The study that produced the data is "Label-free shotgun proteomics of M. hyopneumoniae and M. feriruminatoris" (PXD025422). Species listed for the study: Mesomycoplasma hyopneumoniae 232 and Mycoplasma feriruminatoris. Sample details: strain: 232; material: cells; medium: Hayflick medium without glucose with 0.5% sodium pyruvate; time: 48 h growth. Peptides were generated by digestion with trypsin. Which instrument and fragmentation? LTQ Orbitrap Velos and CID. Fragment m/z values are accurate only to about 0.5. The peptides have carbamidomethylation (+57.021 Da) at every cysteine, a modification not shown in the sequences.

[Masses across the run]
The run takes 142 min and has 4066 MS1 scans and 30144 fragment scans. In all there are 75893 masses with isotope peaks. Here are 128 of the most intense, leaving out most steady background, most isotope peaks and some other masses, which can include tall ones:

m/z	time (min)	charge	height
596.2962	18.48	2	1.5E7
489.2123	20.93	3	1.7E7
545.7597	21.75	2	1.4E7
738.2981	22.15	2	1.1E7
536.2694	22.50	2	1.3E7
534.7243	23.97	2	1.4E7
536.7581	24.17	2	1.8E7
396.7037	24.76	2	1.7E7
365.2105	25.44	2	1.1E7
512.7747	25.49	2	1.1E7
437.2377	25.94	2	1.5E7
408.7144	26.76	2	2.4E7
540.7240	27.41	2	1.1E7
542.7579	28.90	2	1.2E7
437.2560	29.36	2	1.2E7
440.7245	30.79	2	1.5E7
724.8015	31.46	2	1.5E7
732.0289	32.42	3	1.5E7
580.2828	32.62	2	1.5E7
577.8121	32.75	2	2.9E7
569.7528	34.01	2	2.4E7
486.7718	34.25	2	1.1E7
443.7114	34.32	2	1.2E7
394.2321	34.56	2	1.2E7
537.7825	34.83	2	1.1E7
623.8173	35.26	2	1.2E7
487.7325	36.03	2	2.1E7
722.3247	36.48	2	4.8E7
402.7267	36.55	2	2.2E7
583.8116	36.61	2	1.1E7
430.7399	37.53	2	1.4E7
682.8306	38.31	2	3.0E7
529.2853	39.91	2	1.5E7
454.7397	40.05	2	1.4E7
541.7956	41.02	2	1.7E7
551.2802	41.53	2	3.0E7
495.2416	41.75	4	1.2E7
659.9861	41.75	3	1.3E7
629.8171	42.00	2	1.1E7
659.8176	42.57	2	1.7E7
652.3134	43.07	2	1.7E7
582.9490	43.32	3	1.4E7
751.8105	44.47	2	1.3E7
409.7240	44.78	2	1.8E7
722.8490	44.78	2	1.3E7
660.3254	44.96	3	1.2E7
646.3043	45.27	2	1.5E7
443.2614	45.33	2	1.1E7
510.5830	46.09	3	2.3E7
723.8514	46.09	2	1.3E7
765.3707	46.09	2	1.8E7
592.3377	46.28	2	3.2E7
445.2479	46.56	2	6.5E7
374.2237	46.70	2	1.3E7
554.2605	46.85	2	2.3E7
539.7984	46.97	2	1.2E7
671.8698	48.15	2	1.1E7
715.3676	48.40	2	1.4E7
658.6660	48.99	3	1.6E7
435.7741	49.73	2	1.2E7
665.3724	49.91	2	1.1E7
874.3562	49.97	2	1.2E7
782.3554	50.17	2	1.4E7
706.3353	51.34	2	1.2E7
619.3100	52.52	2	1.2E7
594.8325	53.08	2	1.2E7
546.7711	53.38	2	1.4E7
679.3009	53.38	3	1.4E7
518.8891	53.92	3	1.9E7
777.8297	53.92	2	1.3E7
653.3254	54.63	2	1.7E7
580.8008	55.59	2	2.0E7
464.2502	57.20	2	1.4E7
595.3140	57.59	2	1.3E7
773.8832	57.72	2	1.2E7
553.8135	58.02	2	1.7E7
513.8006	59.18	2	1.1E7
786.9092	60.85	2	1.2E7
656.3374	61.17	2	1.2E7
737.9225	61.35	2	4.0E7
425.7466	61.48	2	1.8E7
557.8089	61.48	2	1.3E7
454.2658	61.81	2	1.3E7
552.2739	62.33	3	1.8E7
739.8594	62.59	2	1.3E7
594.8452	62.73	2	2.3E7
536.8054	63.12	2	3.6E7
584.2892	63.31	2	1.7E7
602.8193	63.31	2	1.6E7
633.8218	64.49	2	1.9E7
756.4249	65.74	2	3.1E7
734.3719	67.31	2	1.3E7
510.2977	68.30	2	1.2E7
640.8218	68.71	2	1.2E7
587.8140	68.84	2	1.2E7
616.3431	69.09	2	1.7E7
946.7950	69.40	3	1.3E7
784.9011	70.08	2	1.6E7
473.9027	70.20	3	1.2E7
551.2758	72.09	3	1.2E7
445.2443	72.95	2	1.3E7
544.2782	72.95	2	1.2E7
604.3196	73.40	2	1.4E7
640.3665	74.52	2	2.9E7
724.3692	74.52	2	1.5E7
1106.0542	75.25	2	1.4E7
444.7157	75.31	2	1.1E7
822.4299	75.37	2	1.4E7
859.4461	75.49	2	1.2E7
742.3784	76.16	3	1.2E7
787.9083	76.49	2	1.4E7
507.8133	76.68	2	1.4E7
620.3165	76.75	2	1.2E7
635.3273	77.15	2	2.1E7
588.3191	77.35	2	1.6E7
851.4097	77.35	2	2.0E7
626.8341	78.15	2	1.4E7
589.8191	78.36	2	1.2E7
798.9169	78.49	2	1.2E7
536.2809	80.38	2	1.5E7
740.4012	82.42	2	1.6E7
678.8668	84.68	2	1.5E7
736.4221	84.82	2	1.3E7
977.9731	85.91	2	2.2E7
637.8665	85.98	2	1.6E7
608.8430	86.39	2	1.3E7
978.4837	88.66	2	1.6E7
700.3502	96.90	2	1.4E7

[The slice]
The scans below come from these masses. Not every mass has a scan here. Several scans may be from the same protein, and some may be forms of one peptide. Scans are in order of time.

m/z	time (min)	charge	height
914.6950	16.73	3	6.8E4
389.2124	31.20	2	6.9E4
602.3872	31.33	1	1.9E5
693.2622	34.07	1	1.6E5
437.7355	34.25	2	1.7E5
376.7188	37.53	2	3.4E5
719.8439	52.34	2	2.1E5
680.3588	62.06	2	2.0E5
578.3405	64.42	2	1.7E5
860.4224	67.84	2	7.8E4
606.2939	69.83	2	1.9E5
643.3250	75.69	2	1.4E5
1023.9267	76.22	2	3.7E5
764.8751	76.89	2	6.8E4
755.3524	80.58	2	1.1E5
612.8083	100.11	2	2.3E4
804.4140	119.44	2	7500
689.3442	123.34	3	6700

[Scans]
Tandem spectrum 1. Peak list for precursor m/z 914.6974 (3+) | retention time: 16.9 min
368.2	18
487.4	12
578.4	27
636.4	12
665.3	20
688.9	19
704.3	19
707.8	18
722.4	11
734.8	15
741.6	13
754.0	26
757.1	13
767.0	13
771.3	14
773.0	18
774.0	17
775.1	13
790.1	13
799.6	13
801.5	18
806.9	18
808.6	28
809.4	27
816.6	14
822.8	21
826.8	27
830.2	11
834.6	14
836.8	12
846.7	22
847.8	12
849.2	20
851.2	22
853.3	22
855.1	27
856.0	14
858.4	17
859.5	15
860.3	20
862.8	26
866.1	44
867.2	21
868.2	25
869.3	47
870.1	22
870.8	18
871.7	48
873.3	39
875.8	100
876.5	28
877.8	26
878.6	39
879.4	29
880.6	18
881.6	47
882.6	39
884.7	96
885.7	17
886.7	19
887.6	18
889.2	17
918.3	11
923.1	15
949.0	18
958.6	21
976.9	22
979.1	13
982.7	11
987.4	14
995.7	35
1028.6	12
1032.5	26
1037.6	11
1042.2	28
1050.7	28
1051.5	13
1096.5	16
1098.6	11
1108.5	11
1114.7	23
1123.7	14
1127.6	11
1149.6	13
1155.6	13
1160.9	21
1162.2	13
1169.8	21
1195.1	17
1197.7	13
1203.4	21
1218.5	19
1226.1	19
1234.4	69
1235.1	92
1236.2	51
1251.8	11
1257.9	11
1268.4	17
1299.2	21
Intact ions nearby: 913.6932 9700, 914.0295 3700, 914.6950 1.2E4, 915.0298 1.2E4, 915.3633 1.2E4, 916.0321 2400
Proposed sequence: no reliable match

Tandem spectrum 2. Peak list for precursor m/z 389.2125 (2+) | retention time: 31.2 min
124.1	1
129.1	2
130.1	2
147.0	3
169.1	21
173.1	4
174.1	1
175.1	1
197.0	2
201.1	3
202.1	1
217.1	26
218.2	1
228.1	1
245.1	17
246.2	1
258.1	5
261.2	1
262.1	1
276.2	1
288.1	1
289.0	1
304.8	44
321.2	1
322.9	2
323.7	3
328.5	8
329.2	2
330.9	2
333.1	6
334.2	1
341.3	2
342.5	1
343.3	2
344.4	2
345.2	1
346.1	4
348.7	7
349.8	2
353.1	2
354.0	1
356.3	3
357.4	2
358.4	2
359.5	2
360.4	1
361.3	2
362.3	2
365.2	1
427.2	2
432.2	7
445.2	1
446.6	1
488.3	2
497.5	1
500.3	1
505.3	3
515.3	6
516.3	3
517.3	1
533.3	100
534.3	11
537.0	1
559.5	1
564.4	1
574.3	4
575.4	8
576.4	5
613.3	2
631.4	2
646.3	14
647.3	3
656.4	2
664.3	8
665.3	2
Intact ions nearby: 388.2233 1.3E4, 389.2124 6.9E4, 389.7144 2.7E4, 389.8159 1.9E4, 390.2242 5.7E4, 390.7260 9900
Proposed sequence: LMTVADK (prob. 99%)
Source protein: Uncharacterized protein (mhp018, Q602D2, Mesomycoplasma hyopneumoniae)
Fragment ions:
  147.0 y1
  217.1 a2
  245.1 b2
  333.1 y3
  346.1 b3
  427.2 b4-H2O
  432.2 y4
  515.3 y5-H2O
  533.3 y5
  534.3 y5 isotope
  613.3 b6-H2O
  646.3 y6-H2O
  664.3 y6
  665.3 y6 isotope

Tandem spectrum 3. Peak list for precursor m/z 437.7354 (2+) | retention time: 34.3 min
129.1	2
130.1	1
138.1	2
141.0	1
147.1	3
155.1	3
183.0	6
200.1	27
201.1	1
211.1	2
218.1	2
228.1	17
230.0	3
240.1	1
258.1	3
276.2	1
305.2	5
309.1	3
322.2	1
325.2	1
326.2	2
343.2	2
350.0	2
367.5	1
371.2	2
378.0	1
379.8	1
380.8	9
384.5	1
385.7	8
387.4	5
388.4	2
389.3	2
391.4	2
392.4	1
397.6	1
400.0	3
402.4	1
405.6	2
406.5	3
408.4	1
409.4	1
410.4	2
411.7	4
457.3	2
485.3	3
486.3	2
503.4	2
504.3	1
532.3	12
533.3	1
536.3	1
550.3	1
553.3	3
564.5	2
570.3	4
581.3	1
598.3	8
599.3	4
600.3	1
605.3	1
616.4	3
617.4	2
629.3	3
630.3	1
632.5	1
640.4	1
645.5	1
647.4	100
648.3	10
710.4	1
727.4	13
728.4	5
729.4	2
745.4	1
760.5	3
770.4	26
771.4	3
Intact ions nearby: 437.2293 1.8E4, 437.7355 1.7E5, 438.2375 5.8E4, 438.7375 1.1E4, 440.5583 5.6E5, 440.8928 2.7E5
Proposed sequence: NLDNLSAK (prob. 95%)
Source protein: tRNA-specific 2-thiouridylase MnmA (mnmA, Q600M2, Mesomycoplasma hyopneumoniae)
Fragment ions:
  147.1 y1
  200.1 a2 or y2-H2O
  228.1 b2
  305.2 y3
  380.8 y7++
  532.3 y5
  533.3 y5 isotope
  553.3 b5-NH3
  570.3 b5
  647.4 y6
  648.3 y6 isotope
  728.4 b7
  729.4 b7 isotope
  760.5 y7

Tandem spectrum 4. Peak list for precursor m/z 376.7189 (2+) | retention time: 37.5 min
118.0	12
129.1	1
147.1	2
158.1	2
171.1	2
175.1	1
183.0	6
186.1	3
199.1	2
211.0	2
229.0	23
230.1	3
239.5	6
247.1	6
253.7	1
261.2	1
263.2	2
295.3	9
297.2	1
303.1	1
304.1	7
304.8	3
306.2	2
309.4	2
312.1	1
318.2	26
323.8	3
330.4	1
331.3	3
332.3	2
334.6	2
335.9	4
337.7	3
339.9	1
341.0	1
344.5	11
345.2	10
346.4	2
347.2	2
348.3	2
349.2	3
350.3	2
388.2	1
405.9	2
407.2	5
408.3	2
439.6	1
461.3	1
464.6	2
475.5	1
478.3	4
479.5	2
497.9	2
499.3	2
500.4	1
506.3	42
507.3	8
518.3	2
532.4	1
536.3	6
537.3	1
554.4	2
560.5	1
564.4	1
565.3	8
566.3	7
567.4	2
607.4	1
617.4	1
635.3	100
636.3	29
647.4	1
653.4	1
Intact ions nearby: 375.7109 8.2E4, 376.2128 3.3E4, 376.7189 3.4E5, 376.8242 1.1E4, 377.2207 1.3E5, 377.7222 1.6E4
Proposed sequence: VVHAVEV (prob. 99%)
Fragment ions:
  118.0 y1
  171.1 a2
  229.0 y2-H2O
  247.1 y2
  407.2 b4
  408.3 b4 isotope
  478.3 a5
  506.3 b5
  507.3 b5 isotope
  536.3 y5-H2O
  537.3 y5-H2O isotope
  635.3 b6
  636.3 b6 isotope

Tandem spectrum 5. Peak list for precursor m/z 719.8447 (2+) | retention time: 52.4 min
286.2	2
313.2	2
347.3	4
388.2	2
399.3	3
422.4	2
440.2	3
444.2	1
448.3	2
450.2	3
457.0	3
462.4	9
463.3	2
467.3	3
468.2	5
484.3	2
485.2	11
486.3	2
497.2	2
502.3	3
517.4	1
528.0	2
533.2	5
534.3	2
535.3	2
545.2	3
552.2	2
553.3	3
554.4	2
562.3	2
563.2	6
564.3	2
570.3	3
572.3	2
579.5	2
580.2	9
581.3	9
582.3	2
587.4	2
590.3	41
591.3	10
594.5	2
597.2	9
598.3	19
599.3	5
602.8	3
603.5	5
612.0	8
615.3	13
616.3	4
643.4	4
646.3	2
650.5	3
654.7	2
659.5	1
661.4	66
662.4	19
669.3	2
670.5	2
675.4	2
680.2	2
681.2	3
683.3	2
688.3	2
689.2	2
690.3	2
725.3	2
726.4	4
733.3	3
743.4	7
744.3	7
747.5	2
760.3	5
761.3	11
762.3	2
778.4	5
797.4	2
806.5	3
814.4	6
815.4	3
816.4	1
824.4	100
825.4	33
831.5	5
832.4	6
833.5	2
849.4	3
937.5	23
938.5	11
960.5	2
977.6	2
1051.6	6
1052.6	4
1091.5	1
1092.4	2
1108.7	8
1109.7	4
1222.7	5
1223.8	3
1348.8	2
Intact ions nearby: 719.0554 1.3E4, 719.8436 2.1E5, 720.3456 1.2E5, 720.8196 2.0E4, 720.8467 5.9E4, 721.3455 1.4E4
Proposed sequence: TDNGNLYAGADSLK (prob. 99%)
Source protein: tRNA-specific 2-thiouridylase MnmA (mnmA, Q600M2, Mesomycoplasma hyopneumoniae)
Fragment ions:
  347.3 y3
  388.2 b4
  462.4 y4
  463.3 y4 isotope
  484.3 b5-H2O
  485.2 b5-NH3
  486.3 b5-NH3 isotope
  502.3 b5
  533.2 y5
  534.3 y5 isotope
  572.3 y6-H2O
  590.3 y6
  591.3 y6 isotope
  597.2 b6-H2O
  598.3 b6-NH3
  599.3 b6-NH3 isotope
  615.3 b6
  616.3 b6 isotope
  643.4 y7-H2O
  661.4 y7
  662.4 y7 isotope
  669.3 y13++
  760.3 b7-H2O
  761.3 b7-NH3
  762.3 b7-NH3 isotope
  778.4 b7
  806.5 y8-H2O
  824.4 y8
  825.4 y8 isotope
  831.5 b8-H2O
  832.4 b8-NH3
  833.5 b8-NH3 isotope
  849.4 b8
  937.5 y9
  938.5 y9 isotope
  977.6 b10
  1051.6 y10
  1052.6 y10 isotope
  1092.4 b11
  1108.7 y11
  1109.7 y11 isotope
  1222.7 y12
  1223.8 y12 isotope

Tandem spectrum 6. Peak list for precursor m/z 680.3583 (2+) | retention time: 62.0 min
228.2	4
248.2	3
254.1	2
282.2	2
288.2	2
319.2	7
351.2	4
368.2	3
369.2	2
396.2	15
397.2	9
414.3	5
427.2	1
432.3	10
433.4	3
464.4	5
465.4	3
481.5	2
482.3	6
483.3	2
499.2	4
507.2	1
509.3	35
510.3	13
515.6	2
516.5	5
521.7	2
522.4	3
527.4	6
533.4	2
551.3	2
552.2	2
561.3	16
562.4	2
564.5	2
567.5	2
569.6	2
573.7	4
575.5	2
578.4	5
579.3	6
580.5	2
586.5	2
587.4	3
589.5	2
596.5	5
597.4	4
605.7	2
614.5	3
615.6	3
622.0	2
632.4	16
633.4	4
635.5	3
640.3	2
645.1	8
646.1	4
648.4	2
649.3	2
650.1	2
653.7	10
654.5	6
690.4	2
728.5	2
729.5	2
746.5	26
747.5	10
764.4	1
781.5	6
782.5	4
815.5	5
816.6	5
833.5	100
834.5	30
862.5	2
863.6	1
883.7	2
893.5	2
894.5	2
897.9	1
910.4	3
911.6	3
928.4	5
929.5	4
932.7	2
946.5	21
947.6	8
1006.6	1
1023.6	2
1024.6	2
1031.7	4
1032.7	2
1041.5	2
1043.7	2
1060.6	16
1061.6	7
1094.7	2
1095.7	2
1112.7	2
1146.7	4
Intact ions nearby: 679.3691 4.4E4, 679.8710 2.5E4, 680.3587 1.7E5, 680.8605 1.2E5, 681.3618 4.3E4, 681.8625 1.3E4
Proposed sequence: EGLNLSNAELATK (prob. 99%)
Source protein: Uncharacterized protein (mhp018, Q602D2, Mesomycoplasma hyopneumoniae)
Fragment ions:
  248.2 y2
  282.2 b3-H2O
  319.2 y3
  396.2 b4-H2O
  432.3 y4
  433.4 y4 isotope
  509.3 b5-H2O
  527.4 b5
  561.3 y5
  562.4 y5 isotope
  632.4 y6
  633.4 y6 isotope
  729.5 y7-NH3
  746.5 y7
  747.5 y7 isotope
  815.5 y8-H2O
  833.5 y8
  834.5 y8 isotope
  910.4 b9-H2O
  928.4 b9
  946.5 y9
  947.6 y9 isotope
  1023.6 b10-H2O
  1041.5 b10
  1060.6 y10
  1061.6 y10 isotope

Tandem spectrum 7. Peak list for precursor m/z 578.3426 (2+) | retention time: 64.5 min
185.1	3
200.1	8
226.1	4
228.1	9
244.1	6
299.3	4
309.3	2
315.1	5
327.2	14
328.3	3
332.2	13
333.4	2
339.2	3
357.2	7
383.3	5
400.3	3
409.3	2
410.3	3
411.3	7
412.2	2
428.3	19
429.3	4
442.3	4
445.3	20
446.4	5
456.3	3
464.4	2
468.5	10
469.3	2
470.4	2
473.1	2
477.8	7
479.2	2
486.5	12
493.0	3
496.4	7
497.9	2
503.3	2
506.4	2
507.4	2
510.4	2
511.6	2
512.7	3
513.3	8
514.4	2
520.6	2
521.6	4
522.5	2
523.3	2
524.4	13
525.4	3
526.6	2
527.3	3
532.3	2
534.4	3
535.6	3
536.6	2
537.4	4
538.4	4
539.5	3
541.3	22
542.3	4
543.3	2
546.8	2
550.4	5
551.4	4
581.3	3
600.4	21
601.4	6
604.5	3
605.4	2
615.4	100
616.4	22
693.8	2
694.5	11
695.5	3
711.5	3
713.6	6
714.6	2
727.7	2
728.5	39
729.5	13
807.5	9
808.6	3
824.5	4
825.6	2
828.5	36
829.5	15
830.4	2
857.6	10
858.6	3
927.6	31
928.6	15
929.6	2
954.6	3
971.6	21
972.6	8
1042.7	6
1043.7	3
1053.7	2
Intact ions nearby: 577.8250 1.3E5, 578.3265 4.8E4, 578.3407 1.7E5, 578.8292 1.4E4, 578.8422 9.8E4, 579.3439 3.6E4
Proposed sequence: IANELGLINAK (prob. 99%)
Source protein: tRNA-specific 2-thiouridylase MnmA (mnmA, Q600M2, Mesomycoplasma hyopneumoniae)
Fragment ions:
  185.1 b2
  200.1 y2-H2O
  299.3 b3
  332.2 y3
  400.3 a4
  410.3 b4-H2O
  411.3 b4-NH3
  412.2 b4-NH3 isotope
  428.3 b4
  445.3 y4
  446.4 y4 isotope
  486.5 y9++
  523.3 b5-H2O
  524.4 b5-NH3
  525.4 b5-NH3 isotope
  541.3 b5
  542.3 b5 isotope
  581.3 b6-NH3
  615.4 y6
  616.4 y6 isotope
  694.5 b7-NH3
  695.5 b7-NH3 isotope
  728.5 y7
  729.5 y7 isotope
  807.5 b8-NH3
  808.6 b8-NH3 isotope
  824.5 b8
  825.6 b8 isotope
  857.6 y8
  858.6 y8 isotope
  954.6 y9-NH3
  971.6 y9
  972.6 y9 isotope
  1042.7 y10
  1043.7 y10 isotope

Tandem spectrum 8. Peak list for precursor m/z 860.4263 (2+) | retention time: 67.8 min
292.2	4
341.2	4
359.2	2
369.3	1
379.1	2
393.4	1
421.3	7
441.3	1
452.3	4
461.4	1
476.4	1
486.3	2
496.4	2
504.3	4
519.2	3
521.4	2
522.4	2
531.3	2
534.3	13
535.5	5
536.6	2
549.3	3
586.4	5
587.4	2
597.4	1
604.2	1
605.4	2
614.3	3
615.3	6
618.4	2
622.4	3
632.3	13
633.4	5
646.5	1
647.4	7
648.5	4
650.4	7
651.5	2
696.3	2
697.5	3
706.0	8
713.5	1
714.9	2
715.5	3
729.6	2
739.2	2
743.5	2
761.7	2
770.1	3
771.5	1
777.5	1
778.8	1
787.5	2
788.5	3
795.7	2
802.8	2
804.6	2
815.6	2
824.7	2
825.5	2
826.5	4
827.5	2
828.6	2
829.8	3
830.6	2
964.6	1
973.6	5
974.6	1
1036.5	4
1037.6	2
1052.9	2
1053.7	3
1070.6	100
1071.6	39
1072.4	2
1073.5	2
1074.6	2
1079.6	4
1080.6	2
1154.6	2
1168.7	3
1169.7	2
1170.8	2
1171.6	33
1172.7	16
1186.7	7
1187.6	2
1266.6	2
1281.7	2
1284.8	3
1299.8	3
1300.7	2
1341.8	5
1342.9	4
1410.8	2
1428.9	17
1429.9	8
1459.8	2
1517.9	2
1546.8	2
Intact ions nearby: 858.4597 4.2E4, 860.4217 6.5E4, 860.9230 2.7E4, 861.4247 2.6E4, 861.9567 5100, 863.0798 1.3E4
Proposed sequence: YQSGLTPNPDILCNK (prob. 99%)
Source protein: tRNA-specific 2-thiouridylase MnmA (mnmA, Q600M2, Mesomycoplasma hyopneumoniae)
Fragment ions:
  292.2 b2
  379.1 b3
  421.3 y3
  531.3 b5-H2O
  534.3 y4
  549.3 b5
  586.4 y10++
  622.4 a6
  632.3 b6-H2O
  647.4 y5
  648.5 y5 isotope
  650.4 b6
  651.5 b6 isotope
  714.9 y13++
  973.6 y8
  974.6 y8 isotope
  1070.6 y9
  1071.6 y9 isotope
  1154.6 y10-NH3
  1168.7 b11-H2O
  1171.6 y10
  1172.7 y10 isotope
  1186.7 b11
  1187.6 b11 isotope
  1284.8 y11
  1299.8 b12
  1300.7 b12 isotope
  1341.8 y12
  1342.9 y12 isotope
  1410.8 y13-H2O
  1428.9 y13
  1429.9 y13 isotope

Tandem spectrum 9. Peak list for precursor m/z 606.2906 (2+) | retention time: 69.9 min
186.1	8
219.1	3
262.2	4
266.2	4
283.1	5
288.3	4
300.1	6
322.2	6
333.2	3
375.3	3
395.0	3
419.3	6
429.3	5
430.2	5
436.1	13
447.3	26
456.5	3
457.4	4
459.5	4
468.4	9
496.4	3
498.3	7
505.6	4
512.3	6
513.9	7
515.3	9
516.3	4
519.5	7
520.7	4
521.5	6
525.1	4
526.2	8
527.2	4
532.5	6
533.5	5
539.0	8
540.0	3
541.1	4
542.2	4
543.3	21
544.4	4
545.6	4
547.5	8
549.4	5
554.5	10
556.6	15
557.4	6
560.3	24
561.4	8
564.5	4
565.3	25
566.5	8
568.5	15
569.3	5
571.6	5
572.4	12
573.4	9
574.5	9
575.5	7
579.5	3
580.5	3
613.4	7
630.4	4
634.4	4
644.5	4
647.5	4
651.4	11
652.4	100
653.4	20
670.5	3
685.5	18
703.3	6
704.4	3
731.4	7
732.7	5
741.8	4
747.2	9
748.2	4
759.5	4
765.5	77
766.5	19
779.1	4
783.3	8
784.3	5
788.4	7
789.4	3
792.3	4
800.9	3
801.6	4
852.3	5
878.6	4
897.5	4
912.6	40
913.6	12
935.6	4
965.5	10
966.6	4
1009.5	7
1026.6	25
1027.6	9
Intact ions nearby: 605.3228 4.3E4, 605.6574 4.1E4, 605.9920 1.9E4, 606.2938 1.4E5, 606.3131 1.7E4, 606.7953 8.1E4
Proposed sequence: NANFLSENFR (prob. 90%)
Source protein: tRNA-specific 2-thiouridylase MnmA (mnmA, Q600M2, Mesomycoplasma hyopneumoniae)
Fragment ions:
  186.1 b2
  283.1 b3-NH3
  322.2 y2
  429.3 b4-H2O
  447.3 b4
  543.3 b5-NH3
  544.4 b5-NH3 isotope
  560.3 b5
  561.4 b5 isotope
  565.3 y4
  566.5 y4 isotope
  630.4 b6-NH3
  634.4 y5-H2O
  647.5 b6
  652.4 y5
  653.4 y5 isotope
  765.5 y6
  766.5 y6 isotope
  912.6 y7
  913.6 y7 isotope
  1026.6 y8
  1027.6 y8 isotope

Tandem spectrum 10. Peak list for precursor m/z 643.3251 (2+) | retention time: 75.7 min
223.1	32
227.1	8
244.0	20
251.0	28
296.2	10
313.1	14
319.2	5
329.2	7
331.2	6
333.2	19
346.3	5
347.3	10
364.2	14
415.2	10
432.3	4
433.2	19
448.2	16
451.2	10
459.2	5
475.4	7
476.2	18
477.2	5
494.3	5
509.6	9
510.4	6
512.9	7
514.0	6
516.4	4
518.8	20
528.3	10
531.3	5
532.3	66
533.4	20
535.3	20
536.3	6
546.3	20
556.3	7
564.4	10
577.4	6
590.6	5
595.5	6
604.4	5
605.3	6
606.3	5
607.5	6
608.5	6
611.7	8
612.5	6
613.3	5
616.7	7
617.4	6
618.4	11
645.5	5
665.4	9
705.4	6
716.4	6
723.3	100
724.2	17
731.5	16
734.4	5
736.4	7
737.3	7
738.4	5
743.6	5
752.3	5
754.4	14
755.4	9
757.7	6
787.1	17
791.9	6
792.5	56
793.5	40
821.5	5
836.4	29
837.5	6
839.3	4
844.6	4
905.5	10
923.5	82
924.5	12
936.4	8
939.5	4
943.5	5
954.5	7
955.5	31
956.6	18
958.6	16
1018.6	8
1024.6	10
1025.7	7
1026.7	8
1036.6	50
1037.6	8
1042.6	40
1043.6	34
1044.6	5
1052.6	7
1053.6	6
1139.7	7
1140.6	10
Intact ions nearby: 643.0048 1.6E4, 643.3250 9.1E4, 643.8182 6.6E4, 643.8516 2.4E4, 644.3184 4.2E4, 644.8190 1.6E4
Proposed sequence: DQSYFLGQLSK (prob. 99%)
Source protein: tRNA-specific 2-thiouridylase MnmA (mnmA, Q600M2, Mesomycoplasma hyopneumoniae)
Fragment ions:
  227.1 b2-NH3
  244.0 b2
  313.1 b3-H2O
  329.2 y3-H2O
  331.2 b3
  347.3 y3
  475.4 y4
  476.2 b4-H2O
  494.3 b4
  532.3 y5
  533.4 y5 isotope
  645.5 y6
  736.4 b6-H2O
  754.4 b6
  755.4 b6 isotope
  792.5 y7
  939.5 b8
  955.5 y8
  956.6 y8 isotope
  1024.6 y9-H2O
  1025.7 y9-H2O isotope
  1042.6 y9
  1043.6 y9 isotope
  1052.6 b9
  1139.7 b10

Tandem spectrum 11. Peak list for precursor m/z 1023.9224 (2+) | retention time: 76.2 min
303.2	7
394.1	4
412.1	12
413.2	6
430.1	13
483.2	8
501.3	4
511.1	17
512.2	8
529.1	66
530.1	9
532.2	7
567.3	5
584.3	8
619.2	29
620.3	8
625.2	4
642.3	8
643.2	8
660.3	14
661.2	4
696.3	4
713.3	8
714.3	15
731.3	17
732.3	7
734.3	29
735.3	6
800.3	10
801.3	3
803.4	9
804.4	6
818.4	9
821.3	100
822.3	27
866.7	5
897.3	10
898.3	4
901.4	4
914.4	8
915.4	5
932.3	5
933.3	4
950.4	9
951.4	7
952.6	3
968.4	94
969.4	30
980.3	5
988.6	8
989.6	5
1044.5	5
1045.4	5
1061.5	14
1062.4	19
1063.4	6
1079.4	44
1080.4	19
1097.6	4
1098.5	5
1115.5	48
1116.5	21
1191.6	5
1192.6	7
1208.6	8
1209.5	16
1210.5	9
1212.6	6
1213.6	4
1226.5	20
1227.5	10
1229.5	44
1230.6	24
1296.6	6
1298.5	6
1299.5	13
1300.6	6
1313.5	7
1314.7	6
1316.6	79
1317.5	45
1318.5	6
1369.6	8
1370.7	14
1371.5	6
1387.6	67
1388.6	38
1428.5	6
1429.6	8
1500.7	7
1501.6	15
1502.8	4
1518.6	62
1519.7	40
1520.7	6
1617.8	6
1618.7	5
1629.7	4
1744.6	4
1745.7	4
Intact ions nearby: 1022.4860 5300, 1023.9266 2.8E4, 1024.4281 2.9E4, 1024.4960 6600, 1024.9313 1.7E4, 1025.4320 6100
Proposed sequence: unidentified

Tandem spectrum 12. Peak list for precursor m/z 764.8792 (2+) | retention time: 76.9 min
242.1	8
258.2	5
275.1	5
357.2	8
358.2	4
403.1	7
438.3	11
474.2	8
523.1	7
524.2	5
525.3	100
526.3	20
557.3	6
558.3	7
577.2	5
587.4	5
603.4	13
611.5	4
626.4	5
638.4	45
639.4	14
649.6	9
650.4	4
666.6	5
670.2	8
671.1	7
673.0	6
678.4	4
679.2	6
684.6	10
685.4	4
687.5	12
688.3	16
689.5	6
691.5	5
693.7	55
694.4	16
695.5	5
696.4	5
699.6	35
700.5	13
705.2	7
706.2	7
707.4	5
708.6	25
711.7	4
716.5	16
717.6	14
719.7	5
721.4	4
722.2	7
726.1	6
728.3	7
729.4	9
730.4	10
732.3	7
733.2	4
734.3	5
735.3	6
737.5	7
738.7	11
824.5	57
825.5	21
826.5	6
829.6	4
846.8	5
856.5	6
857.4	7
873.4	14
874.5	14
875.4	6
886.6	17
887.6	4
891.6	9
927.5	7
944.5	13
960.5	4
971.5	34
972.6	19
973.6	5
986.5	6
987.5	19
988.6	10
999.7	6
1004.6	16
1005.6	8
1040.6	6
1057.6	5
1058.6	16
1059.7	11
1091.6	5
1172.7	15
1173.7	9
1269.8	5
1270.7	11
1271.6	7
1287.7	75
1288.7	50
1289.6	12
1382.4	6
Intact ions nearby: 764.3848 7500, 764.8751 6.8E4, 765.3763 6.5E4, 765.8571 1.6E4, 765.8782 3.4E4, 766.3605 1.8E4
Proposed sequence: IQDNSFWISYQK (prob. 99%)
Source protein: tRNA-specific 2-thiouridylase MnmA (mnmA, Q600M2, Mesomycoplasma hyopneumoniae)
Fragment ions:
  258.2 y2-NH3
  357.2 b3
  438.3 y3
  525.3 y4
  526.3 y4 isotope
  558.3 b5
  638.4 y5
  639.4 y5 isotope
  688.3 b6-NH3
  689.5 b6-NH3 isotope
  699.6 y11-H2O++
  708.6 y11++
  824.5 y6
  825.5 y6 isotope
  873.4 b7-H2O
  891.6 b7
  971.5 y7
  972.6 y7 isotope
  986.5 b8-H2O
  987.5 b8-NH3
  988.6 b8-NH3 isotope
  1004.6 b8
  1005.6 b8 isotope
  1040.6 y8-H2O
  1058.6 y8
  1059.7 y8 isotope
  1091.6 b9
  1172.7 y9
  1173.7 y9 isotope
  1270.7 y10-NH3
  1271.6 y10-NH3 isotope
  1287.7 y10
  1288.7 y10 isotope

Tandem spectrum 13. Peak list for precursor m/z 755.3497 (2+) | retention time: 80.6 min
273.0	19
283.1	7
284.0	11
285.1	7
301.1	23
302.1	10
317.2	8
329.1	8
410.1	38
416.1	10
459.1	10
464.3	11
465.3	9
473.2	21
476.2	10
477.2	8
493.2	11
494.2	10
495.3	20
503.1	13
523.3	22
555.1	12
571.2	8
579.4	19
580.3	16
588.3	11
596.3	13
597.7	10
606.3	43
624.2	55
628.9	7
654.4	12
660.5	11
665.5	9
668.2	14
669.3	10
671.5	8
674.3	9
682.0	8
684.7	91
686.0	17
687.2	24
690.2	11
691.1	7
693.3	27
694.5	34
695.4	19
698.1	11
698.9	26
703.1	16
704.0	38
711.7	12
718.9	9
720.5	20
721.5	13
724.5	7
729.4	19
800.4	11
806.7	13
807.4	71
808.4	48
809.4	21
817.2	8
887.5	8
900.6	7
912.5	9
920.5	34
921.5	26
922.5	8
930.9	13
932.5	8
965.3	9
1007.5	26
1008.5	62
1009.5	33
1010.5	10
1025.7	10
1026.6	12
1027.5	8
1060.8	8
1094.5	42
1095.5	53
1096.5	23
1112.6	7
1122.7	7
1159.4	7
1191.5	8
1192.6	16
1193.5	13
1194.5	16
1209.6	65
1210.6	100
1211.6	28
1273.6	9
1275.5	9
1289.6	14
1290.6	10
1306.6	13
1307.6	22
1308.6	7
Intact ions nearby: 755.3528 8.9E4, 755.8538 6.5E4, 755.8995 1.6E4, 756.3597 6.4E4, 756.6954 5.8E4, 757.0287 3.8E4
Proposed sequence: NWDSSLNNDFLGK (prob. 99%)
Source protein: tRNA-specific 2-thiouridylase MnmA (mnmA, Q600M2, Mesomycoplasma hyopneumoniae)
Fragment ions:
  283.1 b2-H2O
  284.0 b2-NH3
  301.1 b2
  317.2 y3
  416.1 b3
  464.3 y4
  503.1 b4
  579.4 y5
  693.3 y6
  807.4 y7
  817.2 b7
  920.5 y8
  1007.5 y9
  1094.5 y10
  1192.6 y11-NH3
  1209.6 y11
  1306.6 b11

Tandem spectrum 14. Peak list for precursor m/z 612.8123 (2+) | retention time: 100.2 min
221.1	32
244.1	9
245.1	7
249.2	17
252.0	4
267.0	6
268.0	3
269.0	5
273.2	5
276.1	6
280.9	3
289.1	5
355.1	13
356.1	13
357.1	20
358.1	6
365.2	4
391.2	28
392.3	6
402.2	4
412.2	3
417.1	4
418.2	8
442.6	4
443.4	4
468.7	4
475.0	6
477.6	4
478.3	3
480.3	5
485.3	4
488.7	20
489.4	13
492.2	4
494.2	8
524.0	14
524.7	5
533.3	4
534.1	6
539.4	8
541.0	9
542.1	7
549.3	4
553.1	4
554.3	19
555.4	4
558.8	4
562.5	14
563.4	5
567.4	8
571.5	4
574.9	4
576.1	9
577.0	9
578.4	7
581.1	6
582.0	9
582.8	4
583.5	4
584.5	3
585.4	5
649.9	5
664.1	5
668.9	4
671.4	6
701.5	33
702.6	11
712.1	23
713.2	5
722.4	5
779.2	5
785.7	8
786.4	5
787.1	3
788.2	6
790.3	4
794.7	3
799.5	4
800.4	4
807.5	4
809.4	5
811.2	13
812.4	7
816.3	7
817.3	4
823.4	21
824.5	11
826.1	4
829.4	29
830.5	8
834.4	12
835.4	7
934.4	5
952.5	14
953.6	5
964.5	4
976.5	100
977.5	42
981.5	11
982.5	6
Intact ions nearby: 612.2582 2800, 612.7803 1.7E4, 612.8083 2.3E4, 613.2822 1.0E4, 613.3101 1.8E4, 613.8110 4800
Proposed sequence: TFFQFYFPK (prob. 90%)
Source protein: Uncharacterized protein (mhp018, Q602D2, Mesomycoplasma hyopneumoniae)
Fragment ions:
  221.1 a2
  244.1 y2
  249.2 b2
  391.2 y3
  392.3 y3 isotope
  488.7 y7++
  554.3 y4
  555.4 y4 isotope
  562.5 y8++
  671.4 b5
  701.5 y5
  702.6 y5 isotope
  812.4 y6-NH3
  829.4 y6
  830.5 y6 isotope
  834.4 b6
  835.4 b6 isotope
  964.5 b7-NH3
  976.5 y7
  977.5 y7 isotope
  981.5 b7
  982.5 b7 isotope

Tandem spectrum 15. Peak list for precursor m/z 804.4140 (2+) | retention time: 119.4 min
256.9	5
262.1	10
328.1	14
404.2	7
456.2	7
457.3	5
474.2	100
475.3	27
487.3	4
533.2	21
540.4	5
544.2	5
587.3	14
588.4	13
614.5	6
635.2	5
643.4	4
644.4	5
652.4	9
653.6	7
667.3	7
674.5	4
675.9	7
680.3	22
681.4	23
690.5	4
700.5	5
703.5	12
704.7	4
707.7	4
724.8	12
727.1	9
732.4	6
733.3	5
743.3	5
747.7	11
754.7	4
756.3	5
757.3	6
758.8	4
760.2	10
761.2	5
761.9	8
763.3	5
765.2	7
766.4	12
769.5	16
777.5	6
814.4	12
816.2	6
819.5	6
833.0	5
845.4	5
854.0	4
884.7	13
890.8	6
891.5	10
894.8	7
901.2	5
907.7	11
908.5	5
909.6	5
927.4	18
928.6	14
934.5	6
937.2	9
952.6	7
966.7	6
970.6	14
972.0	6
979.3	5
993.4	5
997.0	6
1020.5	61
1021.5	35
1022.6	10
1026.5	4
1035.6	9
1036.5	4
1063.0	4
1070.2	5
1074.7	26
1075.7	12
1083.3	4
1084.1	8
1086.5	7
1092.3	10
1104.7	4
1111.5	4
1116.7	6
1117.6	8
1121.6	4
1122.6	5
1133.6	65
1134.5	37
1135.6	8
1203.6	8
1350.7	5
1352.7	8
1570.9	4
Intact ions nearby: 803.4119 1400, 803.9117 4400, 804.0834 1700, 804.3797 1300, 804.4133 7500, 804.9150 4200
Proposed sequence: no peptide assigned

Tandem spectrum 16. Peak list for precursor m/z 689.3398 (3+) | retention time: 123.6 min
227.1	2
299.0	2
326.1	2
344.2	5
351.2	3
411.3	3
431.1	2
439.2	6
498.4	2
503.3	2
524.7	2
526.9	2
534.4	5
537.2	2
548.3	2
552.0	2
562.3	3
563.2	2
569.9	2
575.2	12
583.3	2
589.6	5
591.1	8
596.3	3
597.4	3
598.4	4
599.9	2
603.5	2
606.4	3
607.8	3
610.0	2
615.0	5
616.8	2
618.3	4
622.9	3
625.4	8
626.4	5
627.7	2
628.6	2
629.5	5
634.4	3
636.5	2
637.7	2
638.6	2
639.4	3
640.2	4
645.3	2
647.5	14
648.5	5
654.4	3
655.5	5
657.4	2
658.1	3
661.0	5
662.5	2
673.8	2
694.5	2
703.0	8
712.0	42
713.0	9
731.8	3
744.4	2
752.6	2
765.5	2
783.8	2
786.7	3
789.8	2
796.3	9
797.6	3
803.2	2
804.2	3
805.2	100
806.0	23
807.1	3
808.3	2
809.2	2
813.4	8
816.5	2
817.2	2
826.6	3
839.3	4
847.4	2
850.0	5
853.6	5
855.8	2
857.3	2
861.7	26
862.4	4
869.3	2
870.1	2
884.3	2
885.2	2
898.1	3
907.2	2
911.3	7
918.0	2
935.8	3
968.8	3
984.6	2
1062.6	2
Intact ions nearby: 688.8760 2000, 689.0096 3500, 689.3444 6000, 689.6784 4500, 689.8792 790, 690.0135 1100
Proposed sequence: EDVIWELLNHAQEHFGK isolated at M+1 (prob. 30%) or EDVIWELLN(deam)HAQEHFGK (prob. 15%) or EDVIWELLNHAQ(deam)EHFGK (prob. 10%)
Fragment ions, assuming the first:
  344.2 b3
  351.2 y3
  647.5 y11++
  703.0 y12-H2O++
  712.0 y12++
  796.3 y13-H2O++ or y13-NH3++
  805.2 y13++
  861.7 y14++

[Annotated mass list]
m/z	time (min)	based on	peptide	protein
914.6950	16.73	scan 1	unassigned	-
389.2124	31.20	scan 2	LMTVADK	mhp018
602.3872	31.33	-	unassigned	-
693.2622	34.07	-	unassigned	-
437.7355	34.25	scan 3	NLDNLSAK	mnmA
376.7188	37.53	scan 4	VVHAVEV	-
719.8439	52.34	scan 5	TDNGNLYAGADSLK	mnmA
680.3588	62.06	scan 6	EGLNLSNAELATK	mhp018
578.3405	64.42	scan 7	IANELGLINAK	mnmA
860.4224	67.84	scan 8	YQSGLTPNPDILCNK	mnmA
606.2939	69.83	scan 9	NANFLSENFR	mnmA
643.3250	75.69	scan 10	DQSYFLGQLSK	mnmA
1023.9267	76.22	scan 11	unassigned	-
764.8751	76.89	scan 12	IQDNSFWISYQK	mnmA
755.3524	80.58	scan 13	NWDSSLNNDFLGK	mnmA
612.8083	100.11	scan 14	TFFQFYFPK	mhp018
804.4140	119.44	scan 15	unassigned	-
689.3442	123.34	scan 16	EDVIWELLNHAQEHFGK isolated at M+1 (only a guess)	-

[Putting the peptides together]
- Scans 2, 6 and 14: 3 peptides of Uncharacterized protein (mhp018, Q602D2, Mesomycoplasma hyopneumoniae). These scans cover residues 89-101, 133-139 and 251-259 of its 267 residues.
- Scans 3, 5, 7, 8, 9, 10, 12 and 13: 8 peptides of tRNA-specific 2-thiouridylase MnmA (mnmA, Q600M2, Mesomycoplasma hyopneumoniae). These scans cover residues 35-47, 97-111, 139-163, 184-194, 291-308 and 323-334 of its 372 residues.